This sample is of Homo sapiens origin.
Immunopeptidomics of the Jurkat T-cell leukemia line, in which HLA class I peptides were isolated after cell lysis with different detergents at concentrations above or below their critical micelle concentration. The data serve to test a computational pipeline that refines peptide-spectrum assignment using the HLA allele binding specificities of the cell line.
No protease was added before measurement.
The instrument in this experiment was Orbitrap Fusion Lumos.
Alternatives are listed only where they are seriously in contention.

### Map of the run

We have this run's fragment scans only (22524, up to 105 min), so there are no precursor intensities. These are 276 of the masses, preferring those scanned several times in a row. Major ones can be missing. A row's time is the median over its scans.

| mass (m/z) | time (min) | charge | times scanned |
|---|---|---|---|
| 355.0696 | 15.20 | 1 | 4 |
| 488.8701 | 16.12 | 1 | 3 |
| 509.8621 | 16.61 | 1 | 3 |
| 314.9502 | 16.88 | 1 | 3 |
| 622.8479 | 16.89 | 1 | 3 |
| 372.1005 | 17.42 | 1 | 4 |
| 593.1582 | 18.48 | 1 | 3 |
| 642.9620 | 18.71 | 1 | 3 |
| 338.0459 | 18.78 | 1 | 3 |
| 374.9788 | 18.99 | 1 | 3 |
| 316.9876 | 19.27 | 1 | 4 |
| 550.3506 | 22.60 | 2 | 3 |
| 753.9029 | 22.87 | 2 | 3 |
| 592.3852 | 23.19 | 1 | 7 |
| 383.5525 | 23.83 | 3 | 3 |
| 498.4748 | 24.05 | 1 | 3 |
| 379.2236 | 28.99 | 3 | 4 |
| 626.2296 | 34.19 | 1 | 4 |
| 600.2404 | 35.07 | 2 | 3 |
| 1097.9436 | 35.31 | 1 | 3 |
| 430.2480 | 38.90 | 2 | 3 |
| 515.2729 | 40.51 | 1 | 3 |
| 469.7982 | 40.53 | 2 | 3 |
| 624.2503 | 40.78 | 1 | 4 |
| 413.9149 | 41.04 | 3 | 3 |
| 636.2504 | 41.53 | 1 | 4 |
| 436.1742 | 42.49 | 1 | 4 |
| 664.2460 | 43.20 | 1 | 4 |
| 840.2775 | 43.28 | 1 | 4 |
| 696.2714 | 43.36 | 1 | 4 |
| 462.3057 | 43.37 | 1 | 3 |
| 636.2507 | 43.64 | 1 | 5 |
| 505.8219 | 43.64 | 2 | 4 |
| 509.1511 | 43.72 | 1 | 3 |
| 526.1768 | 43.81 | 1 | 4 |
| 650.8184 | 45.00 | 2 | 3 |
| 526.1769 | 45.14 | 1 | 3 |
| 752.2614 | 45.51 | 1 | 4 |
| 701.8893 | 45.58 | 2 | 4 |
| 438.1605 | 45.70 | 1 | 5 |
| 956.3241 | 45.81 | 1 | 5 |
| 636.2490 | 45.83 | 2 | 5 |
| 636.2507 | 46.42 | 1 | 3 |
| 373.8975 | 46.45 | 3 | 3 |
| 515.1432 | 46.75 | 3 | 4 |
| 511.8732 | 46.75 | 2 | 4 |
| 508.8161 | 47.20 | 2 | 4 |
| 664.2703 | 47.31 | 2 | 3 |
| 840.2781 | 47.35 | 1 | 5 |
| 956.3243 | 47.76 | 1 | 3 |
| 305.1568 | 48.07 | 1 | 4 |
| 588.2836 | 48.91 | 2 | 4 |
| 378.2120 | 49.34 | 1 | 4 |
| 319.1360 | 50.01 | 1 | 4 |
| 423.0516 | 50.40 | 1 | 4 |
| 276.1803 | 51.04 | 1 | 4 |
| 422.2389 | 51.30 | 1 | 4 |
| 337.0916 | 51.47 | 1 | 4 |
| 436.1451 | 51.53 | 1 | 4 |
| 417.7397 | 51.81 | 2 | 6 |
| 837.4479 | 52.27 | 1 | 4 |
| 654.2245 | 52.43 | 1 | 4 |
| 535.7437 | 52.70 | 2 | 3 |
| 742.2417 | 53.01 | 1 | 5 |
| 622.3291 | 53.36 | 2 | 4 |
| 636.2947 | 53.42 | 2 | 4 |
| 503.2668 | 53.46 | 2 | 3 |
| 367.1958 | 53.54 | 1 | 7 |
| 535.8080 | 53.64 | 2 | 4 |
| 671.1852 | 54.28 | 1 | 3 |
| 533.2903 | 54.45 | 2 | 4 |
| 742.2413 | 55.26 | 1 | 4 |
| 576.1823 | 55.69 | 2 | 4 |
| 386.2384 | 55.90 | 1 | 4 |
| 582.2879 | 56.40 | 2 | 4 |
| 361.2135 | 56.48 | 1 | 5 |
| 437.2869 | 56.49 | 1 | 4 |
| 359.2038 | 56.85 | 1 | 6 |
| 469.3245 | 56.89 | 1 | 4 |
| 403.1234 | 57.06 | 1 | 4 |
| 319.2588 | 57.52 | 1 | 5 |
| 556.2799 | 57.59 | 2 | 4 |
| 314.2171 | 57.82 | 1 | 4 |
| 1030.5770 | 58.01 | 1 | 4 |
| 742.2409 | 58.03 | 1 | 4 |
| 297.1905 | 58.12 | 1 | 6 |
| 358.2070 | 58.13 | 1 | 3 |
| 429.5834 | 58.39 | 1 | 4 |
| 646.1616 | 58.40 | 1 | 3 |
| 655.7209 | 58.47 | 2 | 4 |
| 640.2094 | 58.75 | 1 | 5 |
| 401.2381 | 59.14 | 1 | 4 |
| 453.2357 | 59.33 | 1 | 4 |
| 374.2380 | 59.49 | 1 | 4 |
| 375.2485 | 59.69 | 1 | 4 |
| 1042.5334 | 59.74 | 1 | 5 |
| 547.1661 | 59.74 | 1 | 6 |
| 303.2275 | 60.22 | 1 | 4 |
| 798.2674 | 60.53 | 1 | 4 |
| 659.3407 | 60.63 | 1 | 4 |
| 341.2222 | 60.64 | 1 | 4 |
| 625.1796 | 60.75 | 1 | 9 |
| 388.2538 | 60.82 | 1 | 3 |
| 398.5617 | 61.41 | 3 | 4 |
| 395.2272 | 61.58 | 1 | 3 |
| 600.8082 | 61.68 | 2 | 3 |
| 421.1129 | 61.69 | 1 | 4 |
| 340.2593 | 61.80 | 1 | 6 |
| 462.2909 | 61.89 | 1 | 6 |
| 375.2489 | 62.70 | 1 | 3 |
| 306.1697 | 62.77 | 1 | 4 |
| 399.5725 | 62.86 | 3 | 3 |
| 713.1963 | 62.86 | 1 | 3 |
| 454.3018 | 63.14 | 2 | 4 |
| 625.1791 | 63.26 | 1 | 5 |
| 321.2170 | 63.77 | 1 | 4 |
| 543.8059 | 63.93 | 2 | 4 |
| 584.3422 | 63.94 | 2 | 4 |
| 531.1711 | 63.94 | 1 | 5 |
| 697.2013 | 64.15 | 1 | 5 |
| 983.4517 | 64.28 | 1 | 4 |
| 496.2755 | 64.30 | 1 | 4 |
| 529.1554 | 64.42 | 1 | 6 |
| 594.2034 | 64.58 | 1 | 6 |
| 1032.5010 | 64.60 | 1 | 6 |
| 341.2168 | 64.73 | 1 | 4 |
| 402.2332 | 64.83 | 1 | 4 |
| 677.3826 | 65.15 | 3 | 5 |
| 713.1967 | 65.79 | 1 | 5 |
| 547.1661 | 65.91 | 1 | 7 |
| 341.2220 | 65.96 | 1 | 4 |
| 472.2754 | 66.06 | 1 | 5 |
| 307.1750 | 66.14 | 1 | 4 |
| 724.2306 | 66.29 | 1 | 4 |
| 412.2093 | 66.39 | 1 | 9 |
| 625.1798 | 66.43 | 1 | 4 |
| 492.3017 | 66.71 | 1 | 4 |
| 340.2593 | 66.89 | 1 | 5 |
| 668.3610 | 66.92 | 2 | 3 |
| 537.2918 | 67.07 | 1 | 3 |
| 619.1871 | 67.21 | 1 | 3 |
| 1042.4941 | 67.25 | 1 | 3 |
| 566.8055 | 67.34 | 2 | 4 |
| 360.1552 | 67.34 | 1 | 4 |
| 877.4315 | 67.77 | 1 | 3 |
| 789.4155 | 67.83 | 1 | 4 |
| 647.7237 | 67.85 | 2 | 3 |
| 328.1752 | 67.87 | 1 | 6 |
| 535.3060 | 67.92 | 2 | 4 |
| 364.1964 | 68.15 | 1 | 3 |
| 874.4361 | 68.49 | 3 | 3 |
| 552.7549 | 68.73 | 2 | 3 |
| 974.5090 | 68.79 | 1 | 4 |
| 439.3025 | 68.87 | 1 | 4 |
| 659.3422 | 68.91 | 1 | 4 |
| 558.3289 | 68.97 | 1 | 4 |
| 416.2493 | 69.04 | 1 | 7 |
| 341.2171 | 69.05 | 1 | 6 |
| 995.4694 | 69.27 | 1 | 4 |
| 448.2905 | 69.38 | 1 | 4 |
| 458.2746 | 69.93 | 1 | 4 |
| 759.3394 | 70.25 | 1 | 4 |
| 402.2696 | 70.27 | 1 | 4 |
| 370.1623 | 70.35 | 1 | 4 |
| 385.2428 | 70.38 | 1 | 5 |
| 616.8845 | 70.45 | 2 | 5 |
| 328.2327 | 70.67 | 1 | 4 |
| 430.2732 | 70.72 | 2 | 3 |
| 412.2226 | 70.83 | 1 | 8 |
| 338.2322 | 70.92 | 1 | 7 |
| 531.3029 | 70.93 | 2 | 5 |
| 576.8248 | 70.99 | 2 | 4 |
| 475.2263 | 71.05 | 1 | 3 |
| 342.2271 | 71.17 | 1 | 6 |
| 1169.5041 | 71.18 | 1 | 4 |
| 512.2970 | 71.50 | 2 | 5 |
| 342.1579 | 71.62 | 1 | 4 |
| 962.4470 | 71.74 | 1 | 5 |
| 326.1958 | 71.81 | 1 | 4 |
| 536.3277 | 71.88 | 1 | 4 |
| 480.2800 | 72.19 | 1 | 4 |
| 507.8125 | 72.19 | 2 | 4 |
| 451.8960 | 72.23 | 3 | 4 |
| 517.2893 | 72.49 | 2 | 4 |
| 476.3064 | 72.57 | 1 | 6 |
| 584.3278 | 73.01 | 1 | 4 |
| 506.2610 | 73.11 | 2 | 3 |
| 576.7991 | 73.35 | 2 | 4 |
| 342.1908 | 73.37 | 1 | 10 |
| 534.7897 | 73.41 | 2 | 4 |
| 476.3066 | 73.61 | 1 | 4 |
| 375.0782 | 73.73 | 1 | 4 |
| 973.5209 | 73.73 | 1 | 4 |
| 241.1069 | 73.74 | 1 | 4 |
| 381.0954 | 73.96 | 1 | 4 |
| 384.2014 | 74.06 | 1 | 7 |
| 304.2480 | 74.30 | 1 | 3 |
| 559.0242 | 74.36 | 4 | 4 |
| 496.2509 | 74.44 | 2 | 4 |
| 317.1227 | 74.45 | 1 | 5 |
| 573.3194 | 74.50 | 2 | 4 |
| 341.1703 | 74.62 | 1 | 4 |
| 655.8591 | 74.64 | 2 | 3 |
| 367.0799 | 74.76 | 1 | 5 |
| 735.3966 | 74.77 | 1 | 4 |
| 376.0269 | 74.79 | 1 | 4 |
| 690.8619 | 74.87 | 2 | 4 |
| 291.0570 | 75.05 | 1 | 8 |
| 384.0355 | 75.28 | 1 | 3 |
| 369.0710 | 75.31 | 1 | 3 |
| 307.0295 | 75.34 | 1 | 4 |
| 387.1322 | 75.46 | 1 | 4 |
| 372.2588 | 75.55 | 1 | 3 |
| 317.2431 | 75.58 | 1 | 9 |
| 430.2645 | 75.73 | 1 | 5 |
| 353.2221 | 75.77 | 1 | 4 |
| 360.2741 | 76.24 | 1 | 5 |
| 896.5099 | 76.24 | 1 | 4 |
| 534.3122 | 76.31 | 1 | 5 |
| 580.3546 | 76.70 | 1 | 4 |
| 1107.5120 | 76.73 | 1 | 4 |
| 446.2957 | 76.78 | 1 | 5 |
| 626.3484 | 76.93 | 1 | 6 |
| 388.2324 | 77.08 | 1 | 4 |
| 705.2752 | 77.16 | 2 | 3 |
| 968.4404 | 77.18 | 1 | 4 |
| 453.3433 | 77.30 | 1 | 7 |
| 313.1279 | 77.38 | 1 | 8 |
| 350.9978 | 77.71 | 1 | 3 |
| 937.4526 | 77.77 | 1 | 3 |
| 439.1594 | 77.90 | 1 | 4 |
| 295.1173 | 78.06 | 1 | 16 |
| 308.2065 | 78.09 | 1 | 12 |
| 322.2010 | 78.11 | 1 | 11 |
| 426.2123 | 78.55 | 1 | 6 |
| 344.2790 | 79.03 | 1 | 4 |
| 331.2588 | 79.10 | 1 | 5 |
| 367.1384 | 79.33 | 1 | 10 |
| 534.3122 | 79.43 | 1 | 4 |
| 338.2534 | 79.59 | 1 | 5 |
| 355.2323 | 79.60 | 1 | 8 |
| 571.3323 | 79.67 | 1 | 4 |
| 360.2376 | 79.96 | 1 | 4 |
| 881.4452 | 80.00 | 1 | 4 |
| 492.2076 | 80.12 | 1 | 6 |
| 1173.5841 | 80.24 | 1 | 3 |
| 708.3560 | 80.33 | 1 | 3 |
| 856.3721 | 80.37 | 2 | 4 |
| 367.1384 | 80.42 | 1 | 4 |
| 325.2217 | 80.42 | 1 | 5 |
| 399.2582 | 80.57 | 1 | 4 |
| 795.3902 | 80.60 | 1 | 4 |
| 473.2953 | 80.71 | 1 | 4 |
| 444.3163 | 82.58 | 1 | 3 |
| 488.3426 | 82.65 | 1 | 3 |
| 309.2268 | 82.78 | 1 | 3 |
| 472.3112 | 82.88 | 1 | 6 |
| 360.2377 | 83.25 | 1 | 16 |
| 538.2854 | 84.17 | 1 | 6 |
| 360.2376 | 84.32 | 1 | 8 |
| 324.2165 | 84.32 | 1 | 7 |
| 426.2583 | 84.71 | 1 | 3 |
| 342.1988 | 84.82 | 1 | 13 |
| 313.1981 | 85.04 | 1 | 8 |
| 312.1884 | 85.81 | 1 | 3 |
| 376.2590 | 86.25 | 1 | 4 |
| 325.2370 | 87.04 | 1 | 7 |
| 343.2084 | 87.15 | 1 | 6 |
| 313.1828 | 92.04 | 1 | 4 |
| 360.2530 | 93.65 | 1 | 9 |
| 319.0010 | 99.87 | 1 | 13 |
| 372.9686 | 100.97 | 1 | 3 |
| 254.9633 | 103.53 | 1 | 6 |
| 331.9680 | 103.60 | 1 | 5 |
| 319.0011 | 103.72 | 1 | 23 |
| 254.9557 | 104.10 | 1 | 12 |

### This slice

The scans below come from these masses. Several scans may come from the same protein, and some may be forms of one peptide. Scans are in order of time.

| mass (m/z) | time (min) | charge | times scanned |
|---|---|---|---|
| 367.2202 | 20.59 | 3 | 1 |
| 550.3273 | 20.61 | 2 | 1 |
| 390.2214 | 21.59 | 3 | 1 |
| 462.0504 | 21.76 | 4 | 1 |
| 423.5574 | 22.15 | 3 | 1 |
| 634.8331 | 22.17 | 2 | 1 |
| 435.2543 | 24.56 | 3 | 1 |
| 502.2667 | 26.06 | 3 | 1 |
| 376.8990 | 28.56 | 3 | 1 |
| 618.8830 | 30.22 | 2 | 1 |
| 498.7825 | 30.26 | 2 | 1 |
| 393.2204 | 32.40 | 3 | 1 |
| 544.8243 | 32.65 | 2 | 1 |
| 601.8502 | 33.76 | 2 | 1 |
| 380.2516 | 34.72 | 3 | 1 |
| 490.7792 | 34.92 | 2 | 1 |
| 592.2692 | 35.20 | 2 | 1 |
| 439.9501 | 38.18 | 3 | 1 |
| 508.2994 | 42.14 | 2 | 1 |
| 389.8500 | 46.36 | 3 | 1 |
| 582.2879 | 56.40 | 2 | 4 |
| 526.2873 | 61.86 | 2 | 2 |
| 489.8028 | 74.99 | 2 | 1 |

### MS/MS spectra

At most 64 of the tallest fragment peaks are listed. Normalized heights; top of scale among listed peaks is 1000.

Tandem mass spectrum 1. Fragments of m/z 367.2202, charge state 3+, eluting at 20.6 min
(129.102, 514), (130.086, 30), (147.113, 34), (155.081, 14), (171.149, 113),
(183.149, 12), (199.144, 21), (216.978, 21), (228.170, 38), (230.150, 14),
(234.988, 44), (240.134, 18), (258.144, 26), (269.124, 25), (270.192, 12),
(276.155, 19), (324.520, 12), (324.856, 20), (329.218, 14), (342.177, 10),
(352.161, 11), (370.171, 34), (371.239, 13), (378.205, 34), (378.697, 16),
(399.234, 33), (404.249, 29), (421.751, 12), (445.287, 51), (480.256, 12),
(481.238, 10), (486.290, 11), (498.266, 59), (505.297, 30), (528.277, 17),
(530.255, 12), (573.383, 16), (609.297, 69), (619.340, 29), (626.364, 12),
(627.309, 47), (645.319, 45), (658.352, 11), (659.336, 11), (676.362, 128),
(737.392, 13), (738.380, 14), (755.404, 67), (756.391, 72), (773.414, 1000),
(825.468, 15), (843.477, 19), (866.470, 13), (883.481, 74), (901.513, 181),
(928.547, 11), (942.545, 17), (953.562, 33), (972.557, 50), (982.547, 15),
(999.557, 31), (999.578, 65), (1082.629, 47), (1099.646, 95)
Fragment assignments:
147.113: y(1) +K
276.155: y(2) +E
404.249: y(3) +K
505.297: y(4) +T
619.340: y(5) +N
676.362: y(6) +G
773.414: y(7) +P
901.513: y(8) +K
199.144: b(2) +VV
129.102: y(1)-H2O
130.086: y(1)-NH3
258.144: y(2)-H2O
658.352: y(6)-H2O
659.336: y(6)-NH3
755.404: y(7)-H2O
756.391: y(7)-NH3
378.205: y(7)-H2O++
378.697: y(7)-NH3++
171.149: a(2)
1099.646: prec
155.081: int(PG)
228.170: int(VK)
230.150: int(TK)
269.124: int(PGN)
370.171: int(PGNT)
498.266: int(PGNTK)
627.309: int(PGNTKE)
Shortlist: {"VVKPGNTKEK": 0.99}
From: F-box only protein 34 (FBXO34, Q9NWN3)

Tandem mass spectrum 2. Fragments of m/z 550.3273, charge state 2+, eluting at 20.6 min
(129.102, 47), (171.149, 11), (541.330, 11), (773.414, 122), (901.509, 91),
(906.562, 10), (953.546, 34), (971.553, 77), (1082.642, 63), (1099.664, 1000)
Fragment assignments:
773.414: y(7)
901.509: y(8) +K
953.546: b(9)
129.102: y(1)-H2O
171.149: a(2)
541.330: prec-H2O++
Shortlist: {"VVKPGNTKEK": 0.90}
From: F-box only protein 34 (FBXO34, Q9NWN3)

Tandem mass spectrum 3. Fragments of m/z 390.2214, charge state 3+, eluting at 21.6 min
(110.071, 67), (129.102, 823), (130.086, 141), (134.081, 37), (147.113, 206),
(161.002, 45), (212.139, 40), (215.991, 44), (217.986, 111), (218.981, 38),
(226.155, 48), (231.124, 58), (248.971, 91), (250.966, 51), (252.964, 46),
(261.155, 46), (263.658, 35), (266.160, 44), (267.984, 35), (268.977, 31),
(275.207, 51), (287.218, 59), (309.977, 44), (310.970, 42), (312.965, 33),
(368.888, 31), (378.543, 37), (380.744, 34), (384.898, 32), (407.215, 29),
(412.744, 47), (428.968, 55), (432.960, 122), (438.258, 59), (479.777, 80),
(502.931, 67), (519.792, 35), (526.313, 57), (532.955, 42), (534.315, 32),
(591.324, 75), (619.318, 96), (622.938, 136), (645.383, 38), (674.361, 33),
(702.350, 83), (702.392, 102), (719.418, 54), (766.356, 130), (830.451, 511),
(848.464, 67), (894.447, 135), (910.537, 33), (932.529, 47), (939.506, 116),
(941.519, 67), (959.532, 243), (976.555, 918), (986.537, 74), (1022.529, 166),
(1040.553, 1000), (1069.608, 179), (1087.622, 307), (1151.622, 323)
Fragment assignments:
147.113: y(1) +K
275.207: y(2) +K
412.744: y(6)++
939.506: y(7) +D
1040.553: y(8) +T
894.447: b(7)
129.102: y(1)-H2O
130.086: y(1)-NH3
380.744: y(6)-CH4SO++
976.555: y(8)-CH4SO
212.139: b(2)-H2O
830.451: b(7)-CH4SO
368.888: prec-CH4SO+++
Shortlist: {"KTDRFVM[+15.9949]KK": 0.99}
From: Transferrin receptor protein 1 (TFRC, P02786)

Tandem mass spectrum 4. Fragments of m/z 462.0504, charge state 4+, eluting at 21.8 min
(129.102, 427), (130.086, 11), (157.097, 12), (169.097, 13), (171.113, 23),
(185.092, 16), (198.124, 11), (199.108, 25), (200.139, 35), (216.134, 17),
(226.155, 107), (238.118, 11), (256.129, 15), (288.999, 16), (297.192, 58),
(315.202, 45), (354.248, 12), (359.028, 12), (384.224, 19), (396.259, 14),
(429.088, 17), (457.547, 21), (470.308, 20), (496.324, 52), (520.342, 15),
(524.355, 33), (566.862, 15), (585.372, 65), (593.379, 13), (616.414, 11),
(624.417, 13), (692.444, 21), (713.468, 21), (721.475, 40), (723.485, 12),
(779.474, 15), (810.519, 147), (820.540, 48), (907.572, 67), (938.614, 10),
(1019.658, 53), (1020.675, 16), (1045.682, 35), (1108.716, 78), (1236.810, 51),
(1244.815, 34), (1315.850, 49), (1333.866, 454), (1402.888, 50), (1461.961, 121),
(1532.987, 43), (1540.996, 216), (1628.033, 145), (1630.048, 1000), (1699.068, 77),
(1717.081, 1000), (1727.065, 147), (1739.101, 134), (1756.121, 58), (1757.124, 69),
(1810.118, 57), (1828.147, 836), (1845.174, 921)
Fragment assignments: none
Shortlist: unassigned

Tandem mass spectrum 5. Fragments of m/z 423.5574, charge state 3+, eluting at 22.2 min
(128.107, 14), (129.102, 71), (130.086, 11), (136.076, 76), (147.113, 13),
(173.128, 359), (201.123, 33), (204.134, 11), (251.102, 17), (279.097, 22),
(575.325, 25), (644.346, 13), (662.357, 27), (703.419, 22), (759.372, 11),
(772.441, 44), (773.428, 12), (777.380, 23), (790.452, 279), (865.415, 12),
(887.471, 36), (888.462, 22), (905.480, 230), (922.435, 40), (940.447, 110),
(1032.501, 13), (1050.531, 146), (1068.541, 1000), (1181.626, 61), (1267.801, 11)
Fragment assignments:
147.113: y(1) +K
204.134: y(2) +G
575.325: y(5) +RQS
703.419: y(6) +K
790.452: y(7) +S
905.480: y(8) +D
1068.541: y(9) +Y
1181.626: y(10) +I
201.123: b(2) +SI
129.102: y(1)-H2O
130.086: y(1)-NH3
772.441: y(7)-H2O
773.428: y(7)-NH3
887.471: y(8)-H2O
1050.531: y(9)-H2O
173.128: a(2)
251.102: int(YD-CO)
279.097: int(YD)
136.076: imm Y
Shortlist: {"SIYDSKRQSGK": 0.99}
From: Double-stranded RNA-specific adenosine deaminase (ADAR, P55265)

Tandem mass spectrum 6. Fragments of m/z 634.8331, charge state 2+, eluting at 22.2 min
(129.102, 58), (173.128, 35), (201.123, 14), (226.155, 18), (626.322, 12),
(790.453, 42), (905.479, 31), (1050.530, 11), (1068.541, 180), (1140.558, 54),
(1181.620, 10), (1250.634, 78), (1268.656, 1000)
Same neutral mass as scan 5, in a different charge state and at about the same time. The peaks in common include that scan's b(2), y(7), y(8), y(9) and y(10).
Fragment assignments:
790.453: y(7)
905.479: y(8) +D
1068.541: y(9) +Y
1181.620: y(10) +I
201.123: b(2) +SI
129.102: y(1)-H2O
1050.530: y(9)-H2O
173.128: a(2)
626.322: prec-NH3++
1268.656: prec
Shortlist: {"SIYDSKRQSGK": 0.90}
From: Double-stranded RNA-specific adenosine deaminase (ADAR, P55265)

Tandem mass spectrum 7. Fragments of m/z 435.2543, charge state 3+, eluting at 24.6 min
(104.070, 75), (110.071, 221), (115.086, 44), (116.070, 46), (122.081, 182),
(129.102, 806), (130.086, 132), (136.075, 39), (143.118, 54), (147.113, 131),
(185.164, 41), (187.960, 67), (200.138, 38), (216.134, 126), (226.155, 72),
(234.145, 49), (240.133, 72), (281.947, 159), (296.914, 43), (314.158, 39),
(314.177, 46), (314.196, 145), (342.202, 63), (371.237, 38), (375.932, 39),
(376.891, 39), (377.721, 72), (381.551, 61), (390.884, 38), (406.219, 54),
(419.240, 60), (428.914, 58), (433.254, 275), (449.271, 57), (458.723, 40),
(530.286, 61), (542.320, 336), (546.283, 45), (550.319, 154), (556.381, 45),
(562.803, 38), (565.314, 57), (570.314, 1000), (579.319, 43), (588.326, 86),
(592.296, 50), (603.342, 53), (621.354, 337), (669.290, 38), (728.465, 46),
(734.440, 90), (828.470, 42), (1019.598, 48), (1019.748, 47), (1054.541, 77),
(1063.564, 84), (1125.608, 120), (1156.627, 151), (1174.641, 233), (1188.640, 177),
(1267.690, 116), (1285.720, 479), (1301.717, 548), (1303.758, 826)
Fragment assignments:
147.113: y(1) +K
234.145: y(2) +S
449.271: y(4) +SK
550.319: y(5) +T
621.354: y(6) +A
734.440: y(7) +L
433.254: b(3) +RIY
570.314: b(4) +H
342.202: b(5)++ +L
377.721: b(6)++ +A
579.319: b(10)++
129.102: y(1)-H2O
130.086: y(1)-NH3
216.134: y(2)-H2O
603.342: y(6)-H2O
419.240: b(7)-H2O++
542.320: a(4)
110.071: imm H
136.075: imm Y
Shortlist: {"RIYHLATSKSK": 0.99}
From: Breast cancer type 2 susceptibility protein (BRCA2, P51587)

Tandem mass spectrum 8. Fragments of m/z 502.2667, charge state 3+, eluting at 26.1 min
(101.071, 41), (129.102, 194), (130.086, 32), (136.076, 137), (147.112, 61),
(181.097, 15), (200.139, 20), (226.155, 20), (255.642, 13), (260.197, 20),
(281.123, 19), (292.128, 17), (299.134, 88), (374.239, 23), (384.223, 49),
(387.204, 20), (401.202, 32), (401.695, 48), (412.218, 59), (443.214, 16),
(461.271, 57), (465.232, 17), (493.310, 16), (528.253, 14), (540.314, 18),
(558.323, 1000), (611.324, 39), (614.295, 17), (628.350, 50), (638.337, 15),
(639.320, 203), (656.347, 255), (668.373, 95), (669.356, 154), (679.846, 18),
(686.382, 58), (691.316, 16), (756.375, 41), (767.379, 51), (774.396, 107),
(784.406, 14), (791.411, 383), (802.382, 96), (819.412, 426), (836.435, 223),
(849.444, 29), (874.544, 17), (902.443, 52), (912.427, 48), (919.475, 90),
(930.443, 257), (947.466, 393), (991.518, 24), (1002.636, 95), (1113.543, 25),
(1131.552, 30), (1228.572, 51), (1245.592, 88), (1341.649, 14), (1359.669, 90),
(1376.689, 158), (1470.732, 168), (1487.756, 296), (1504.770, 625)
Fragment assignments:
147.112: y(1) +K
260.197: y(2) +I
374.239: y(3) +N
461.271: y(4) +S
558.323: y(5) +P
686.382: y(6) +Q
849.444: y(7) +Y
1376.689: y(12)
200.139: b(2) +KA
656.347: b(6)
819.412: b(7) +Y
947.466: b(8) +Q
1131.552: b(10) +PS
1245.592: b(11) +N
679.846: b(12)++ +I
129.102: y(1)-H2O
130.086: y(1)-NH3
540.314: y(5)-H2O
668.373: y(6)-H2O
669.356: y(6)-NH3
1359.669: y(12)-NH3
255.642: b(5)-NH3++
638.337: b(6)-H2O
639.320: b(6)-NH3
802.382: b(7)-NH3
401.202: b(7)-H2O++
401.695: b(7)-NH3++
930.443: b(8)-NH3
465.232: b(8)-H2O++
1113.543: b(10)-H2O
1228.572: b(11)-NH3
614.295: b(11)-H2O++
1341.649: b(12)-NH3
628.350: a(6)
791.411: a(7)
919.475: a(8)
281.123: int(PSN-H2O)
292.128: int(YQ)
299.134: int(PSN)
412.218: int(PSNI)
101.071: imm Q
136.076: imm Y
Shortlist: {"KARGNEYQPSNIK": 0.99}
From: Large ribosomal subunit protein bL34m (MRPL34, Q9BQ48)

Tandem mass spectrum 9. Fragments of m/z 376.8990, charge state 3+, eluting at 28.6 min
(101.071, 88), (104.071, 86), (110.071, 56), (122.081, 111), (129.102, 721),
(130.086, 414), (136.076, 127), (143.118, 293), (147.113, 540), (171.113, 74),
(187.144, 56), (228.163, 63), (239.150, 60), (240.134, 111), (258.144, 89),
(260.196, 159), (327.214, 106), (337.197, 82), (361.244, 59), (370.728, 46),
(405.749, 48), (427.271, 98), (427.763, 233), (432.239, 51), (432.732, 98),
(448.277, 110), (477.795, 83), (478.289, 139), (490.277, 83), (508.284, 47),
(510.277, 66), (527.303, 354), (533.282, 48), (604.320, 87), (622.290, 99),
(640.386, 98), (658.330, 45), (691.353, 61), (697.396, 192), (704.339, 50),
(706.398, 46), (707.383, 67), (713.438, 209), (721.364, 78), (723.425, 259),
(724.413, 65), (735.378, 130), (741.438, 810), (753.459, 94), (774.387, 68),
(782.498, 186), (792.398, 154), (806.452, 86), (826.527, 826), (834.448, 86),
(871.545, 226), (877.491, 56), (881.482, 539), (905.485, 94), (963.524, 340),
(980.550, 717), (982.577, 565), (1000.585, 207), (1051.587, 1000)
Fragment assignments:
147.113: y(1) +K
527.303: b(4)
640.386: b(5) +L
741.438: b(6) +T
427.763: b(7)++ +I
982.577: b(8) +Q
129.102: y(1)-H2O
130.086: y(1)-NH3
258.144: y(2)-NH3
239.150: b(2)-NH3
510.277: b(4)-NH3
723.425: b(6)-H2O
724.413: b(6)-NH3
713.438: a(6)
101.071: imm Q
Shortlist: {"RVRDLTIQK": 0.99}
From: Aspartate--tRNA ligase, cytoplasmic (DARS1, P14868)

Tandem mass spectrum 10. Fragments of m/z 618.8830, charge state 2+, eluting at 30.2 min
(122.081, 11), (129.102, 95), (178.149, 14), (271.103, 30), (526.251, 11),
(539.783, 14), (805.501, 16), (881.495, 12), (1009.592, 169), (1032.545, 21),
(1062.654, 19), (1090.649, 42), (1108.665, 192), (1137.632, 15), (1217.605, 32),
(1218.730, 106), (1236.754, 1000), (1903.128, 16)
Fragment assignments:
805.501: y(6)
1009.592: y(8) +GF
1108.665: y(9) +V
1090.649: b(9)
129.102: y(1)-H2O
1062.654: a(9)
1236.754: prec
Shortlist: {"KVGFFKRNLK": 0.90}
From: Integrin alpha-L (ITGAL, P20701)

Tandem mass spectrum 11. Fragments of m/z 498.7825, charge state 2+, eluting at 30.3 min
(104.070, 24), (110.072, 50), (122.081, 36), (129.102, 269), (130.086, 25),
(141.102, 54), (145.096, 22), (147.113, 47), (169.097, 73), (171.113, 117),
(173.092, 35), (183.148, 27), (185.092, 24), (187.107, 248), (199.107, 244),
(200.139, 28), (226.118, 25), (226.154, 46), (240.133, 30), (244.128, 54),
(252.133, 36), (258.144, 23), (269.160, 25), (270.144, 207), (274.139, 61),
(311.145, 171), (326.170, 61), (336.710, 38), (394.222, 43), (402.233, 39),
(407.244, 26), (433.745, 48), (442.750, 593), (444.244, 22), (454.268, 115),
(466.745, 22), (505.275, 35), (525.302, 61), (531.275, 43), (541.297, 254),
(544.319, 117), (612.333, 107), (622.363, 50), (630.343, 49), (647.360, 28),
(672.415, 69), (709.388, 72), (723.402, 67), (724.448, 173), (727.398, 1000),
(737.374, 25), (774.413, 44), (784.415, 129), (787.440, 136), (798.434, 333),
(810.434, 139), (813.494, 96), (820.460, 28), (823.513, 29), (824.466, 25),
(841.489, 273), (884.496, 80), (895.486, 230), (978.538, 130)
Fragment assignments:
269.160: y(2) +LH
171.113: b(2) +AV
444.244: b(5) +VSS
841.489: b(8) +QRL
824.466: b(8)-NH3
813.494: a(8)
274.139: int(VSS)
110.072: imm H
Shortlist: {"AVVSSQRLH": 0.35}
From: Olfactory receptor 11A1 (OR11A1, Q9GZK7), if the peptide is right
Looks chimeric with: LPDKGAQRL (2+, m/z 499.29): b(3) 326.170, b(4) 454.268, y(5) 544.319, y(6) 672.415, y(7) 787.440, y(8) 884.496

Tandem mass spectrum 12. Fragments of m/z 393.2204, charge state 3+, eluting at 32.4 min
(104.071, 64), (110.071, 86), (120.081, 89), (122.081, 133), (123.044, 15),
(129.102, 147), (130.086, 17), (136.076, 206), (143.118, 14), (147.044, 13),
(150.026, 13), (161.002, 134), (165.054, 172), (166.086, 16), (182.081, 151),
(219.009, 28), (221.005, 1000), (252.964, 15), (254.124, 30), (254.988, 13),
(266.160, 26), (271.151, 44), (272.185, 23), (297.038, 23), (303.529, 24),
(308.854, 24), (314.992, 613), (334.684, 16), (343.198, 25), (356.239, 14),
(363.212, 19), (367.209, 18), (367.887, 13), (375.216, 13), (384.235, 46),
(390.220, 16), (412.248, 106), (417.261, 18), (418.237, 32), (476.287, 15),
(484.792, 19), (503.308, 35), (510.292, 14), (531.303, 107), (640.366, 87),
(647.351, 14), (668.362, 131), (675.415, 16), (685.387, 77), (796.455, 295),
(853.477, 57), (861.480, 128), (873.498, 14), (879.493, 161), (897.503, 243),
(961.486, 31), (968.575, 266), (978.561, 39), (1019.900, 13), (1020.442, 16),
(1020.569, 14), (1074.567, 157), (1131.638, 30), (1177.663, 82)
Fragment assignments:
182.081: y(1) +Y
510.292: y(4) +KTV
647.351: y(5) +H
271.151: b(2) +NR
384.235: b(3) +L
531.303: b(4) +F
668.362: b(5) +H
334.684: b(5)++
796.455: b(6) +K
897.503: b(7) +T
254.124: b(2)-NH3
367.209: b(3)-NH3
390.220: b(6)-NH3++
879.493: b(7)-H2O
978.561: b(8)-H2O
356.239: a(3)
503.308: a(4)
640.366: a(5)
417.261: int(RLF)
110.071: imm H
120.081: imm F
136.076: imm Y
Shortlist: {"NRLFHKTVY": 0.99}
From: Etoposide-induced protein 2.4 homolog (EI24, O14681)

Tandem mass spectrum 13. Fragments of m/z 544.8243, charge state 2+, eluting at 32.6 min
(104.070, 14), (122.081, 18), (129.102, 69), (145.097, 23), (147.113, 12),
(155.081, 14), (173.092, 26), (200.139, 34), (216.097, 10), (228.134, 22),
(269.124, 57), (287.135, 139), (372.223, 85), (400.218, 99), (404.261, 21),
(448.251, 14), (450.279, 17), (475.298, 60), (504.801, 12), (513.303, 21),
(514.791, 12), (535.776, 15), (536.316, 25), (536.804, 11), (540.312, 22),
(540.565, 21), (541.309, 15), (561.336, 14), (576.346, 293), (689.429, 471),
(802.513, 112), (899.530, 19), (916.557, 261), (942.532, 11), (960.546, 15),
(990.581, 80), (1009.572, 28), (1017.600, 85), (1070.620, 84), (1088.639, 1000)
Fragment assignments:
147.113: y(1) +K
404.261: y(3) +TR
475.298: y(4) +A
576.346: y(5) +T
689.429: y(6) +L
802.513: y(7) +I
916.557: y(8) +N
1017.600: y(9) +T
173.092: b(2) +AT
287.135: b(3) +N
400.218: b(4) +I
513.303: b(5) +L
942.532: b(9)
129.102: y(1)-H2O
899.530: y(8)-NH3
155.081: b(2)-H2O
269.124: b(3)-H2O
145.097: a(2)
372.223: a(4)
536.316: prec-NH3++
1088.639: prec
200.139: int(NI-CO)
216.097: int(TN)
228.134: int(NI)
Shortlist: {"ATNILTATRK": 0.99}
From: Arf-GAP with coiled-coil, ANK repeat and PH domain-containing protein 2 (ACAP2, Q15057)

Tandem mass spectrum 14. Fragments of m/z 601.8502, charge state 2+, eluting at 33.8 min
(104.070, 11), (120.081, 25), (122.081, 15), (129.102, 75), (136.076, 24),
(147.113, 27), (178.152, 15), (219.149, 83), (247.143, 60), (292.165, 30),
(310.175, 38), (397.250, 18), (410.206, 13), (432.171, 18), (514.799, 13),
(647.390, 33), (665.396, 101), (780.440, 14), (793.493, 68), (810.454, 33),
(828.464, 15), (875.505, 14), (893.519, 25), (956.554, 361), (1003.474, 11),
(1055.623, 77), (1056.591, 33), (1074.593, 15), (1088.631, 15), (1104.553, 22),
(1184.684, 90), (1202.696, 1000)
Fragment assignments:
147.113: y(1) +K
310.175: y(2) +Y
665.396: y(6)
793.493: y(7) +K
397.250: y(7)++
956.554: y(8) +Y
1055.623: y(9) +V
247.143: b(2) +FV
410.206: b(3) +Y
780.440: b(7)
893.519: b(8) +I
1056.591: b(9) +Y
129.102: y(1)-H2O
292.165: y(2)-H2O
875.505: b(8)-H2O
219.149: a(2)
1202.696: prec
120.081: imm F
136.076: imm Y
Shortlist: {"FVYKGGKIYK": 0.99}
From: Rab GDP dissociation inhibitor alpha (GDI1, P31150) (or a close relative)

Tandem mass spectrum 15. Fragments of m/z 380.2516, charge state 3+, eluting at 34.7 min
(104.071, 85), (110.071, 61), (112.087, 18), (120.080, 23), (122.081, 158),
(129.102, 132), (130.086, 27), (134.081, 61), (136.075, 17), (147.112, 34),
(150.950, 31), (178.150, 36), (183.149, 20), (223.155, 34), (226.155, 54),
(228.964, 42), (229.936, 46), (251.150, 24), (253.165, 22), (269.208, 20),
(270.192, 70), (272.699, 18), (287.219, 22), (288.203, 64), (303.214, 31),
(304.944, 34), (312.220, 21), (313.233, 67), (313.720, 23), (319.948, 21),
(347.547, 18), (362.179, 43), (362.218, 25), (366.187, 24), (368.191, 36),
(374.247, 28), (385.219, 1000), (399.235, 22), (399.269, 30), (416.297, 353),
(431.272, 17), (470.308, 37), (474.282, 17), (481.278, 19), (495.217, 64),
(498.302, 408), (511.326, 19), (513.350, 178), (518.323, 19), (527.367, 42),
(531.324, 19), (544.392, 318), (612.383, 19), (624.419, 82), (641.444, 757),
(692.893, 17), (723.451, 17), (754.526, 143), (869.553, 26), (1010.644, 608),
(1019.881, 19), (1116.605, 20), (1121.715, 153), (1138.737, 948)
Fragment assignments:
147.112: y(1) +K
303.214: y(2) +R
416.297: y(3) +I
544.392: y(4) +K
272.699: y(4)++
641.444: y(5) +P
754.526: y(6) +L
869.553: y(7) +D
270.192: b(2) +RL
385.219: b(3) +D
498.302: b(4) +L
723.451: b(6) +PK
129.102: y(1)-H2O
130.086: y(1)-NH3
399.269: y(3)-NH3
527.367: y(4)-NH3
624.419: y(5)-NH3
253.165: b(2)-NH3
368.191: b(3)-NH3
481.278: b(4)-NH3
470.308: a(4)
374.247: prec-H2O+++
1138.737: prec
226.155: int(PK)
112.087: imm R-NH3
Shortlist: {"RLDLPKIRK": 0.99}
From: Threonylcarbamoyladenosine tRNA methylthiotransferase (CDKAL1, Q5VV42)

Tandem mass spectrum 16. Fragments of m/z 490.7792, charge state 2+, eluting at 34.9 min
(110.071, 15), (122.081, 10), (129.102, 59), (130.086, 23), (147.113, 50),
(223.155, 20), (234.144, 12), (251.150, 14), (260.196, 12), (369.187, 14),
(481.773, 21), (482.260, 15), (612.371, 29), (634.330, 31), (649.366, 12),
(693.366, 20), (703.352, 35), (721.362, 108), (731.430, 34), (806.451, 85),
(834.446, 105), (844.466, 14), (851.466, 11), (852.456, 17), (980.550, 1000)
Fragment assignments:
147.113: y(1) +K
260.196: y(2) +L
612.371: y(6)
369.187: b(3) +[-17.0265]-QTR
634.330: b(6) +PPA
721.362: b(7) +S
834.446: b(8) +L
129.102: y(1)-H2O
130.086: y(1)-NH3
703.352: b(7)-H2O
693.366: a(7)
806.451: a(8)
481.773: prec-H2O++
980.550: prec
Shortlist: {"[-17.0265]-QTRPPASLK": 0.99}
From: Protein ECT2 (ECT2, Q9H8V3)

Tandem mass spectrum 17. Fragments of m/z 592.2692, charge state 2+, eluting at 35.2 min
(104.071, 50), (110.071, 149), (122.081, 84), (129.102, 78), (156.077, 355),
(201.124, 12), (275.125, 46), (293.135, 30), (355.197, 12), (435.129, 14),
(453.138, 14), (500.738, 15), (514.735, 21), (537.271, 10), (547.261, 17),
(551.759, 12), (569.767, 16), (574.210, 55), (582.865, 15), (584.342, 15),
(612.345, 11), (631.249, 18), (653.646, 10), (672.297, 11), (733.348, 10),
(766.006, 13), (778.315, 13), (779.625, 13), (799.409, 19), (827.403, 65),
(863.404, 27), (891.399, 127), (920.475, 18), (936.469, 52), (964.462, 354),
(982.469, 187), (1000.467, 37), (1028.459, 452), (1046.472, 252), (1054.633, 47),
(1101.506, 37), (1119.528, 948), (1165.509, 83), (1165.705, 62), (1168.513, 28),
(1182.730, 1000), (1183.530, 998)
Fragment assignments:
156.077: y(1) +H
293.135: y(2) +H
355.197: y(5)++ +RFL
631.249: b(5)
778.315: b(6) +F
891.399: b(7) +L
1028.459: b(8) +H
514.735: b(8)++
275.125: y(2)-H2O
827.403: b(7)-CH4SO
964.462: b(8)-CH4SO
863.404: a(7)
1000.467: a(8)
1183.530: prec
110.071: imm H
Shortlist: {"[-17.0265]-QM[+15.9949]SERFLHH": 0.99}
From: KxDL motif-containing protein 1 (KXD1, Q9BQD3)

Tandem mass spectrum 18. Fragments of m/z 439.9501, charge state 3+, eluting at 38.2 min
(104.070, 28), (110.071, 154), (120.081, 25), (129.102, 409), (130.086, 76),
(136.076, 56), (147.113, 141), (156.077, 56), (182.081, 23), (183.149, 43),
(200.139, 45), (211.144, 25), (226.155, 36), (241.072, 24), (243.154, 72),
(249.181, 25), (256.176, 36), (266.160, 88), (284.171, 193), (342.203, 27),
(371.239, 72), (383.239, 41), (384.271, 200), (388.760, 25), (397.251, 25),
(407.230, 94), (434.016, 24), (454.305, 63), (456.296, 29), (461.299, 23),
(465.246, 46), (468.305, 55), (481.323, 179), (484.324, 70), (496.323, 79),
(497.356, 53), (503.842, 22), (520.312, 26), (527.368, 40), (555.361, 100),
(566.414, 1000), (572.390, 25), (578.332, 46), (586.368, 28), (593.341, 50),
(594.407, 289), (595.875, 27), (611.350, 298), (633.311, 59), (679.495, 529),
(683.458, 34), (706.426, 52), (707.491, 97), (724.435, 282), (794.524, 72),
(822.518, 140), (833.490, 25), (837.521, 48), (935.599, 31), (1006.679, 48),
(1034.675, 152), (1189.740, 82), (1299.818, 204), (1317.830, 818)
Fragment assignments:
147.113: y(1) +K
284.171: y(2) +H
383.239: y(3) +V
496.323: y(4) +L
611.350: y(5) +D
724.435: y(6) +I
837.521: y(7) +I
256.176: b(2) +RV
384.271: b(3) +K
481.323: b(4) +P
594.407: b(5) +I
707.491: b(6) +I
822.518: b(7) +D
935.599: b(8) +L
468.305: b(8)++
1034.675: b(9) +V
586.368: b(10)++ +H
129.102: y(1)-H2O
130.086: y(1)-NH3
266.160: y(2)-H2O
593.341: y(5)-H2O
706.426: y(6)-H2O
120.081: b(2)-NH3++
566.414: a(5)
679.495: a(6)
794.524: a(7)
1006.679: a(9)
1317.830: prec
342.203: int(IID)
465.246: int(DLVH)
110.071: imm H
Shortlist: {"RVKPIIDLVHK": 0.99}
From: Nucleoporin NUP188 (NUP188, Q5SRE5)

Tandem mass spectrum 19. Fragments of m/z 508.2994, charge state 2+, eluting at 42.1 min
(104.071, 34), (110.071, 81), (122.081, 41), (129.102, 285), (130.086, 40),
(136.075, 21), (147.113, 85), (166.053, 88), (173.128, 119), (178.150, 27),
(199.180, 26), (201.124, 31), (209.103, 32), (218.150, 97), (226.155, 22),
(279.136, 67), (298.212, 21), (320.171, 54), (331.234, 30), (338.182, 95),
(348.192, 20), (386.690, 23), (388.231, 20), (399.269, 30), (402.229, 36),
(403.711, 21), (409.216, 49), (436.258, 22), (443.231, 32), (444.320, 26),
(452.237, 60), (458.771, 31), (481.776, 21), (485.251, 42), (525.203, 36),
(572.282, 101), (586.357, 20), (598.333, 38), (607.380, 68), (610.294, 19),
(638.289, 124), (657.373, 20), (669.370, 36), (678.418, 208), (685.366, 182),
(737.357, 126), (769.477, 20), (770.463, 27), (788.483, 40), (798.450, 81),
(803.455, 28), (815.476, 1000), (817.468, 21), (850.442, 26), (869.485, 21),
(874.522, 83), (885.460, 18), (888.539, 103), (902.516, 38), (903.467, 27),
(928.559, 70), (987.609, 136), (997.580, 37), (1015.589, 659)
Fragment assignments:
147.113: y(1) +K
218.150: y(2) +A
331.234: y(3) +I
444.320: y(4) +I
607.380: y(5) +Y
678.418: y(6) +A
815.476: y(7) +H
928.559: y(8) +L
201.124: b(2) +SL
338.182: b(3) +H
409.216: b(4) +A
572.282: b(5) +Y
685.366: b(6) +I
798.450: b(7) +I
869.485: b(8) +A
129.102: y(1)-H2O
130.086: y(1)-NH3
320.171: b(3)-H2O
173.128: a(2)
657.373: a(6)
1015.589: prec
209.103: int(HA)
298.212: int(IIA)
348.192: int(AYI)
485.251: int(LHAY)
110.071: imm H
136.075: imm Y
Shortlist: {"SLHAYIIAK": 0.99}
From: Receptor-type tyrosine-protein phosphatase C (PTPRC, P08575)

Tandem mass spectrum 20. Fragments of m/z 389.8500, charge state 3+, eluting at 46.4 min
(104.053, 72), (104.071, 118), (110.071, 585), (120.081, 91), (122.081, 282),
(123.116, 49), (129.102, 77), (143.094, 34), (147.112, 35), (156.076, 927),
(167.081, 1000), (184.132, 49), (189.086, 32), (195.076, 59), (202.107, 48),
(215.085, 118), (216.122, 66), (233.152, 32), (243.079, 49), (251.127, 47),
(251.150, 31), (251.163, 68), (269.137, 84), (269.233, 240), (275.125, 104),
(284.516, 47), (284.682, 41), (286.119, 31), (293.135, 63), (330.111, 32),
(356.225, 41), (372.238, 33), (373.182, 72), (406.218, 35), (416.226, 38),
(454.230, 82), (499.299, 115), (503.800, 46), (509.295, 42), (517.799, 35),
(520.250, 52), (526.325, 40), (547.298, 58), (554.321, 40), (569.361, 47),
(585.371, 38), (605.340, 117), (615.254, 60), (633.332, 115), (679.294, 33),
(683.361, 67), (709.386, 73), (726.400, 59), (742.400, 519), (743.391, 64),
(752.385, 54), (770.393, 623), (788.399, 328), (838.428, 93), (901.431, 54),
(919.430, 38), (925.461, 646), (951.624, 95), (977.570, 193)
Relative to scan 17, this peptide measures about 16.00 Da lighter. Shared peaks include scan 17's y(1) and y(2). Moved by the same mass: scan 17's b(5) to 615.254.
Fragment assignments:
156.076: y(1) +H
293.135: y(2) +H
406.218: y(3) +L
709.386: y(5) +RF
838.428: y(6) +E
925.461: y(7) +S
243.079: b(2) +[-17.0265]-QM
330.111: b(3) +S
615.254: b(5) +ER
275.125: y(2)-H2O
454.230: y(7)-H2O++
215.085: a(2)
373.182: int(SER)
520.250: int(SERF)
554.321: int(RFLH)
104.053: imm M
110.071: imm H
120.081: imm F
Shortlist: {"[-17.0265]-QMSERFLHH": 0.99}
From: KxDL motif-containing protein 1 (KXD1, Q9BQD3)

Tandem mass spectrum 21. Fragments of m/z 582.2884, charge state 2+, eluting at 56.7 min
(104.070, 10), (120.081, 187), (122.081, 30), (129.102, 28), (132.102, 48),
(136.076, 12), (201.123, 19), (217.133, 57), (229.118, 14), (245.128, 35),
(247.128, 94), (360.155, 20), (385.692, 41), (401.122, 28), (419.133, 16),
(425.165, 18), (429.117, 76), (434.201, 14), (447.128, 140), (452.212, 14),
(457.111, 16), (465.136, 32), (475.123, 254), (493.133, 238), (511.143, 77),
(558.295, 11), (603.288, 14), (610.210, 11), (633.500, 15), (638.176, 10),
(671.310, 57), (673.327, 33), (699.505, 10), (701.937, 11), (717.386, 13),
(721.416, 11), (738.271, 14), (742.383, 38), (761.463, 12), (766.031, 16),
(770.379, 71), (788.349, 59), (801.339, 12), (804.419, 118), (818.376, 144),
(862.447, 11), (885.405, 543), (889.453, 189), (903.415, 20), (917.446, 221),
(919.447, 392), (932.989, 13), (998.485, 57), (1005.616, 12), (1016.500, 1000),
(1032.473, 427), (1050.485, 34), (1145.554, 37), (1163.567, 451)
Fragment assignments:
132.102: y(1) +L
247.128: y(2) +D
717.386: y(6)
804.419: y(7) +S
919.447: y(8) +D
1016.500: y(9) +P
245.128: b(2) +FP
360.155: b(3) +D
603.288: b(5) +SR
818.376: b(7) +TN
917.446: b(8) +V
1032.473: b(9) +D
229.118: y(2)-H2O
998.485: y(9)-H2O
217.133: a(2)
889.453: a(8)
1163.567: prec
671.310: int(PDSRTN)
120.081: imm F
Shortlist: {"FPDSRTNVDL": 0.99}
From: Condensin-2 complex subunit H2 (NCAPH2, Q6IBW4)

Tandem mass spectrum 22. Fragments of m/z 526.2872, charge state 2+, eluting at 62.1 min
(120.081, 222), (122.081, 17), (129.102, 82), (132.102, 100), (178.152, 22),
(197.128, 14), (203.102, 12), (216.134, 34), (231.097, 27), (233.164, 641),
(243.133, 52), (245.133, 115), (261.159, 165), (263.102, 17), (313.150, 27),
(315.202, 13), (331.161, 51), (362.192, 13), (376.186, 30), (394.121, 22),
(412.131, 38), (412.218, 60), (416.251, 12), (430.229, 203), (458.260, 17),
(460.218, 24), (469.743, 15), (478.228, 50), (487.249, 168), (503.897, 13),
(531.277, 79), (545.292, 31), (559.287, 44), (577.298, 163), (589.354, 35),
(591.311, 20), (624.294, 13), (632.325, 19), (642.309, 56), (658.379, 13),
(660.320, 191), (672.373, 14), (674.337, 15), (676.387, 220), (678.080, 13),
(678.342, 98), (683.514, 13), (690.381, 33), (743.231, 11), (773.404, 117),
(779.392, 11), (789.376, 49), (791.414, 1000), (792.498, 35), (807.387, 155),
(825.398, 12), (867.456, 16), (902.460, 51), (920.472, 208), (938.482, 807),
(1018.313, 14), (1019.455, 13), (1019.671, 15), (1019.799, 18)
Fragment assignments:
132.102: y(1) +I
362.192: y(3) +TE
589.354: y(5) +KV
676.387: y(6) +S
938.482: y(8) +FD
469.743: y(8)++
261.159: b(2) +IF
376.186: b(3) +D
591.311: b(5) +SK
690.381: b(6) +V
920.472: b(8) +TE
243.133: y(2)-H2O
658.379: y(6)-H2O
672.373: b(6)-H2O
902.460: b(8)-H2O
233.164: a(2)
203.102: int(TE-CO)
216.134: int(SK)
231.097: int(TE)
263.102: int(FD)
313.150: int(DSK-H2O)
315.202: int(SKV)
331.161: int(DSK)
416.251: int(SKVT)
430.229: int(DSKV)
458.260: int(KVTE)
478.228: int(FDSK)
120.081: imm F
Shortlist: {"IFDSKVTEI": 0.99}
From: Protein ECT2 (ECT2, Q9H8V3)

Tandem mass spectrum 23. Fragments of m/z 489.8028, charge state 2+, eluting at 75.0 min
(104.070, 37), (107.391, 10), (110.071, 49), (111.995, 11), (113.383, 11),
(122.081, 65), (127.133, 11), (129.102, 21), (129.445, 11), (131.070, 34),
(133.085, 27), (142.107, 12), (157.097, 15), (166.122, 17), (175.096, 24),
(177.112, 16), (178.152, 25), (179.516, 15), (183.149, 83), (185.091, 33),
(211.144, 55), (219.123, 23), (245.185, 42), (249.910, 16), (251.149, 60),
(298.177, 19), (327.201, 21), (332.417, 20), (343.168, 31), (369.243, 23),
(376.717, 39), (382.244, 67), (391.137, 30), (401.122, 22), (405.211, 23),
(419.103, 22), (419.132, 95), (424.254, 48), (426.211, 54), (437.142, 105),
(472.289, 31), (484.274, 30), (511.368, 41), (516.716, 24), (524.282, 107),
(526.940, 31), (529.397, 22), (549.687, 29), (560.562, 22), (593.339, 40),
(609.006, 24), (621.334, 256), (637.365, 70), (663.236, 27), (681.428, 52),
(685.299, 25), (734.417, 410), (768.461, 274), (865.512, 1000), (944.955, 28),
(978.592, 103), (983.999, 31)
Fragment assignments:
245.185: y(2) +II
382.244: y(3) +H
681.428: y(6) +SVL
768.461: y(7) +S
865.512: y(8) +P
211.144: b(2) +LP
298.177: b(3) +S
484.274: b(5) +SV
734.417: b(7) +LH
424.254: b(8)++ +I
183.149: a(2)
978.592: prec
157.097: int(PS-CO)
185.091: int(PS)
251.149: int(LH)
621.334: int(PSSVLH)
110.071: imm H
Shortlist: {"LPSSVLHII": 0.99}
From: FIGNL1-interacting regulator of recombination and mitosis (FIRRM, Q9NSG2)

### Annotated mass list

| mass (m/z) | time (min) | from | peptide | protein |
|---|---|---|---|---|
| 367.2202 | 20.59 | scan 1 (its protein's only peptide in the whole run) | VVKPGNTKEK | FBXO34 (rests on one peptide) |
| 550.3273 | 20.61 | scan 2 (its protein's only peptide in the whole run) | VVKPGNTKEK | FBXO34 (rests on one peptide) |
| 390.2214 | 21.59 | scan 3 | KTDRFVM[+15.9949]KK | TFRC |
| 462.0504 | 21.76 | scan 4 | unknown | - |
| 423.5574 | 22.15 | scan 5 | SIYDSKRQSGK | ADAR |
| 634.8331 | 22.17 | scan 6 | SIYDSKRQSGK | ADAR |
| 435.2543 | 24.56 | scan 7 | RIYHLATSKSK | BRCA2 |
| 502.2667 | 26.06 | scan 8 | KARGNEYQPSNIK | MRPL34 |
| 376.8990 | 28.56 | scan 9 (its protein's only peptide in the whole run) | RVRDLTIQK | DARS1 (rests on one peptide) |
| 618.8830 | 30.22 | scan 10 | KVGFFKRNLK | ITGAL |
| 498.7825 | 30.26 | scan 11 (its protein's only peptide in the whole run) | AVVSSQRLH (only a guess) | OR11A1, if the peptide is right (rests on one peptide) |
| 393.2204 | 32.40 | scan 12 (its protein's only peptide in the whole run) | NRLFHKTVY | EI24 (rests on one peptide) |
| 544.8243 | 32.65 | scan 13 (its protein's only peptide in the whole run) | ATNILTATRK | ACAP2 (rests on one peptide) |
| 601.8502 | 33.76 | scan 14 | FVYKGGKIYK | GDI1 (or a close relative) |
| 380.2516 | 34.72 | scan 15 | RLDLPKIRK | CDKAL1 |
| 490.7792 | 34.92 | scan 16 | [-17.0265]-QTRPPASLK | ECT2 |
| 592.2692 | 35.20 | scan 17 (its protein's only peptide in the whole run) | [-17.0265]-QM[+15.9949]SERFLHH | KXD1 (rests on one peptide) |
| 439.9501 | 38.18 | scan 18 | RVKPIIDLVHK | NUP188 |
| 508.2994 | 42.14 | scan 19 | SLHAYIIAK | PTPRC |
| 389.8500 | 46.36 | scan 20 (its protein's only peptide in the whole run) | [-17.0265]-QMSERFLHH | KXD1 (rests on one peptide) |
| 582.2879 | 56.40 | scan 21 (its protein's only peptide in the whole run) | FPDSRTNVDL | NCAPH2 (rests on one peptide) |
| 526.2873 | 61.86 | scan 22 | IFDSKVTEI | ECT2 |
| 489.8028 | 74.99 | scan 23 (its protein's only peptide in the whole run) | LPSSVLHII | FIRRM (rests on one peptide) |

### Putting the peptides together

- Scans 16 and 22: 2 peptides of Protein ECT2 (ECT2, Q9H8V3). These scans cover residues 21-29 and 720-728 of its 914 residues.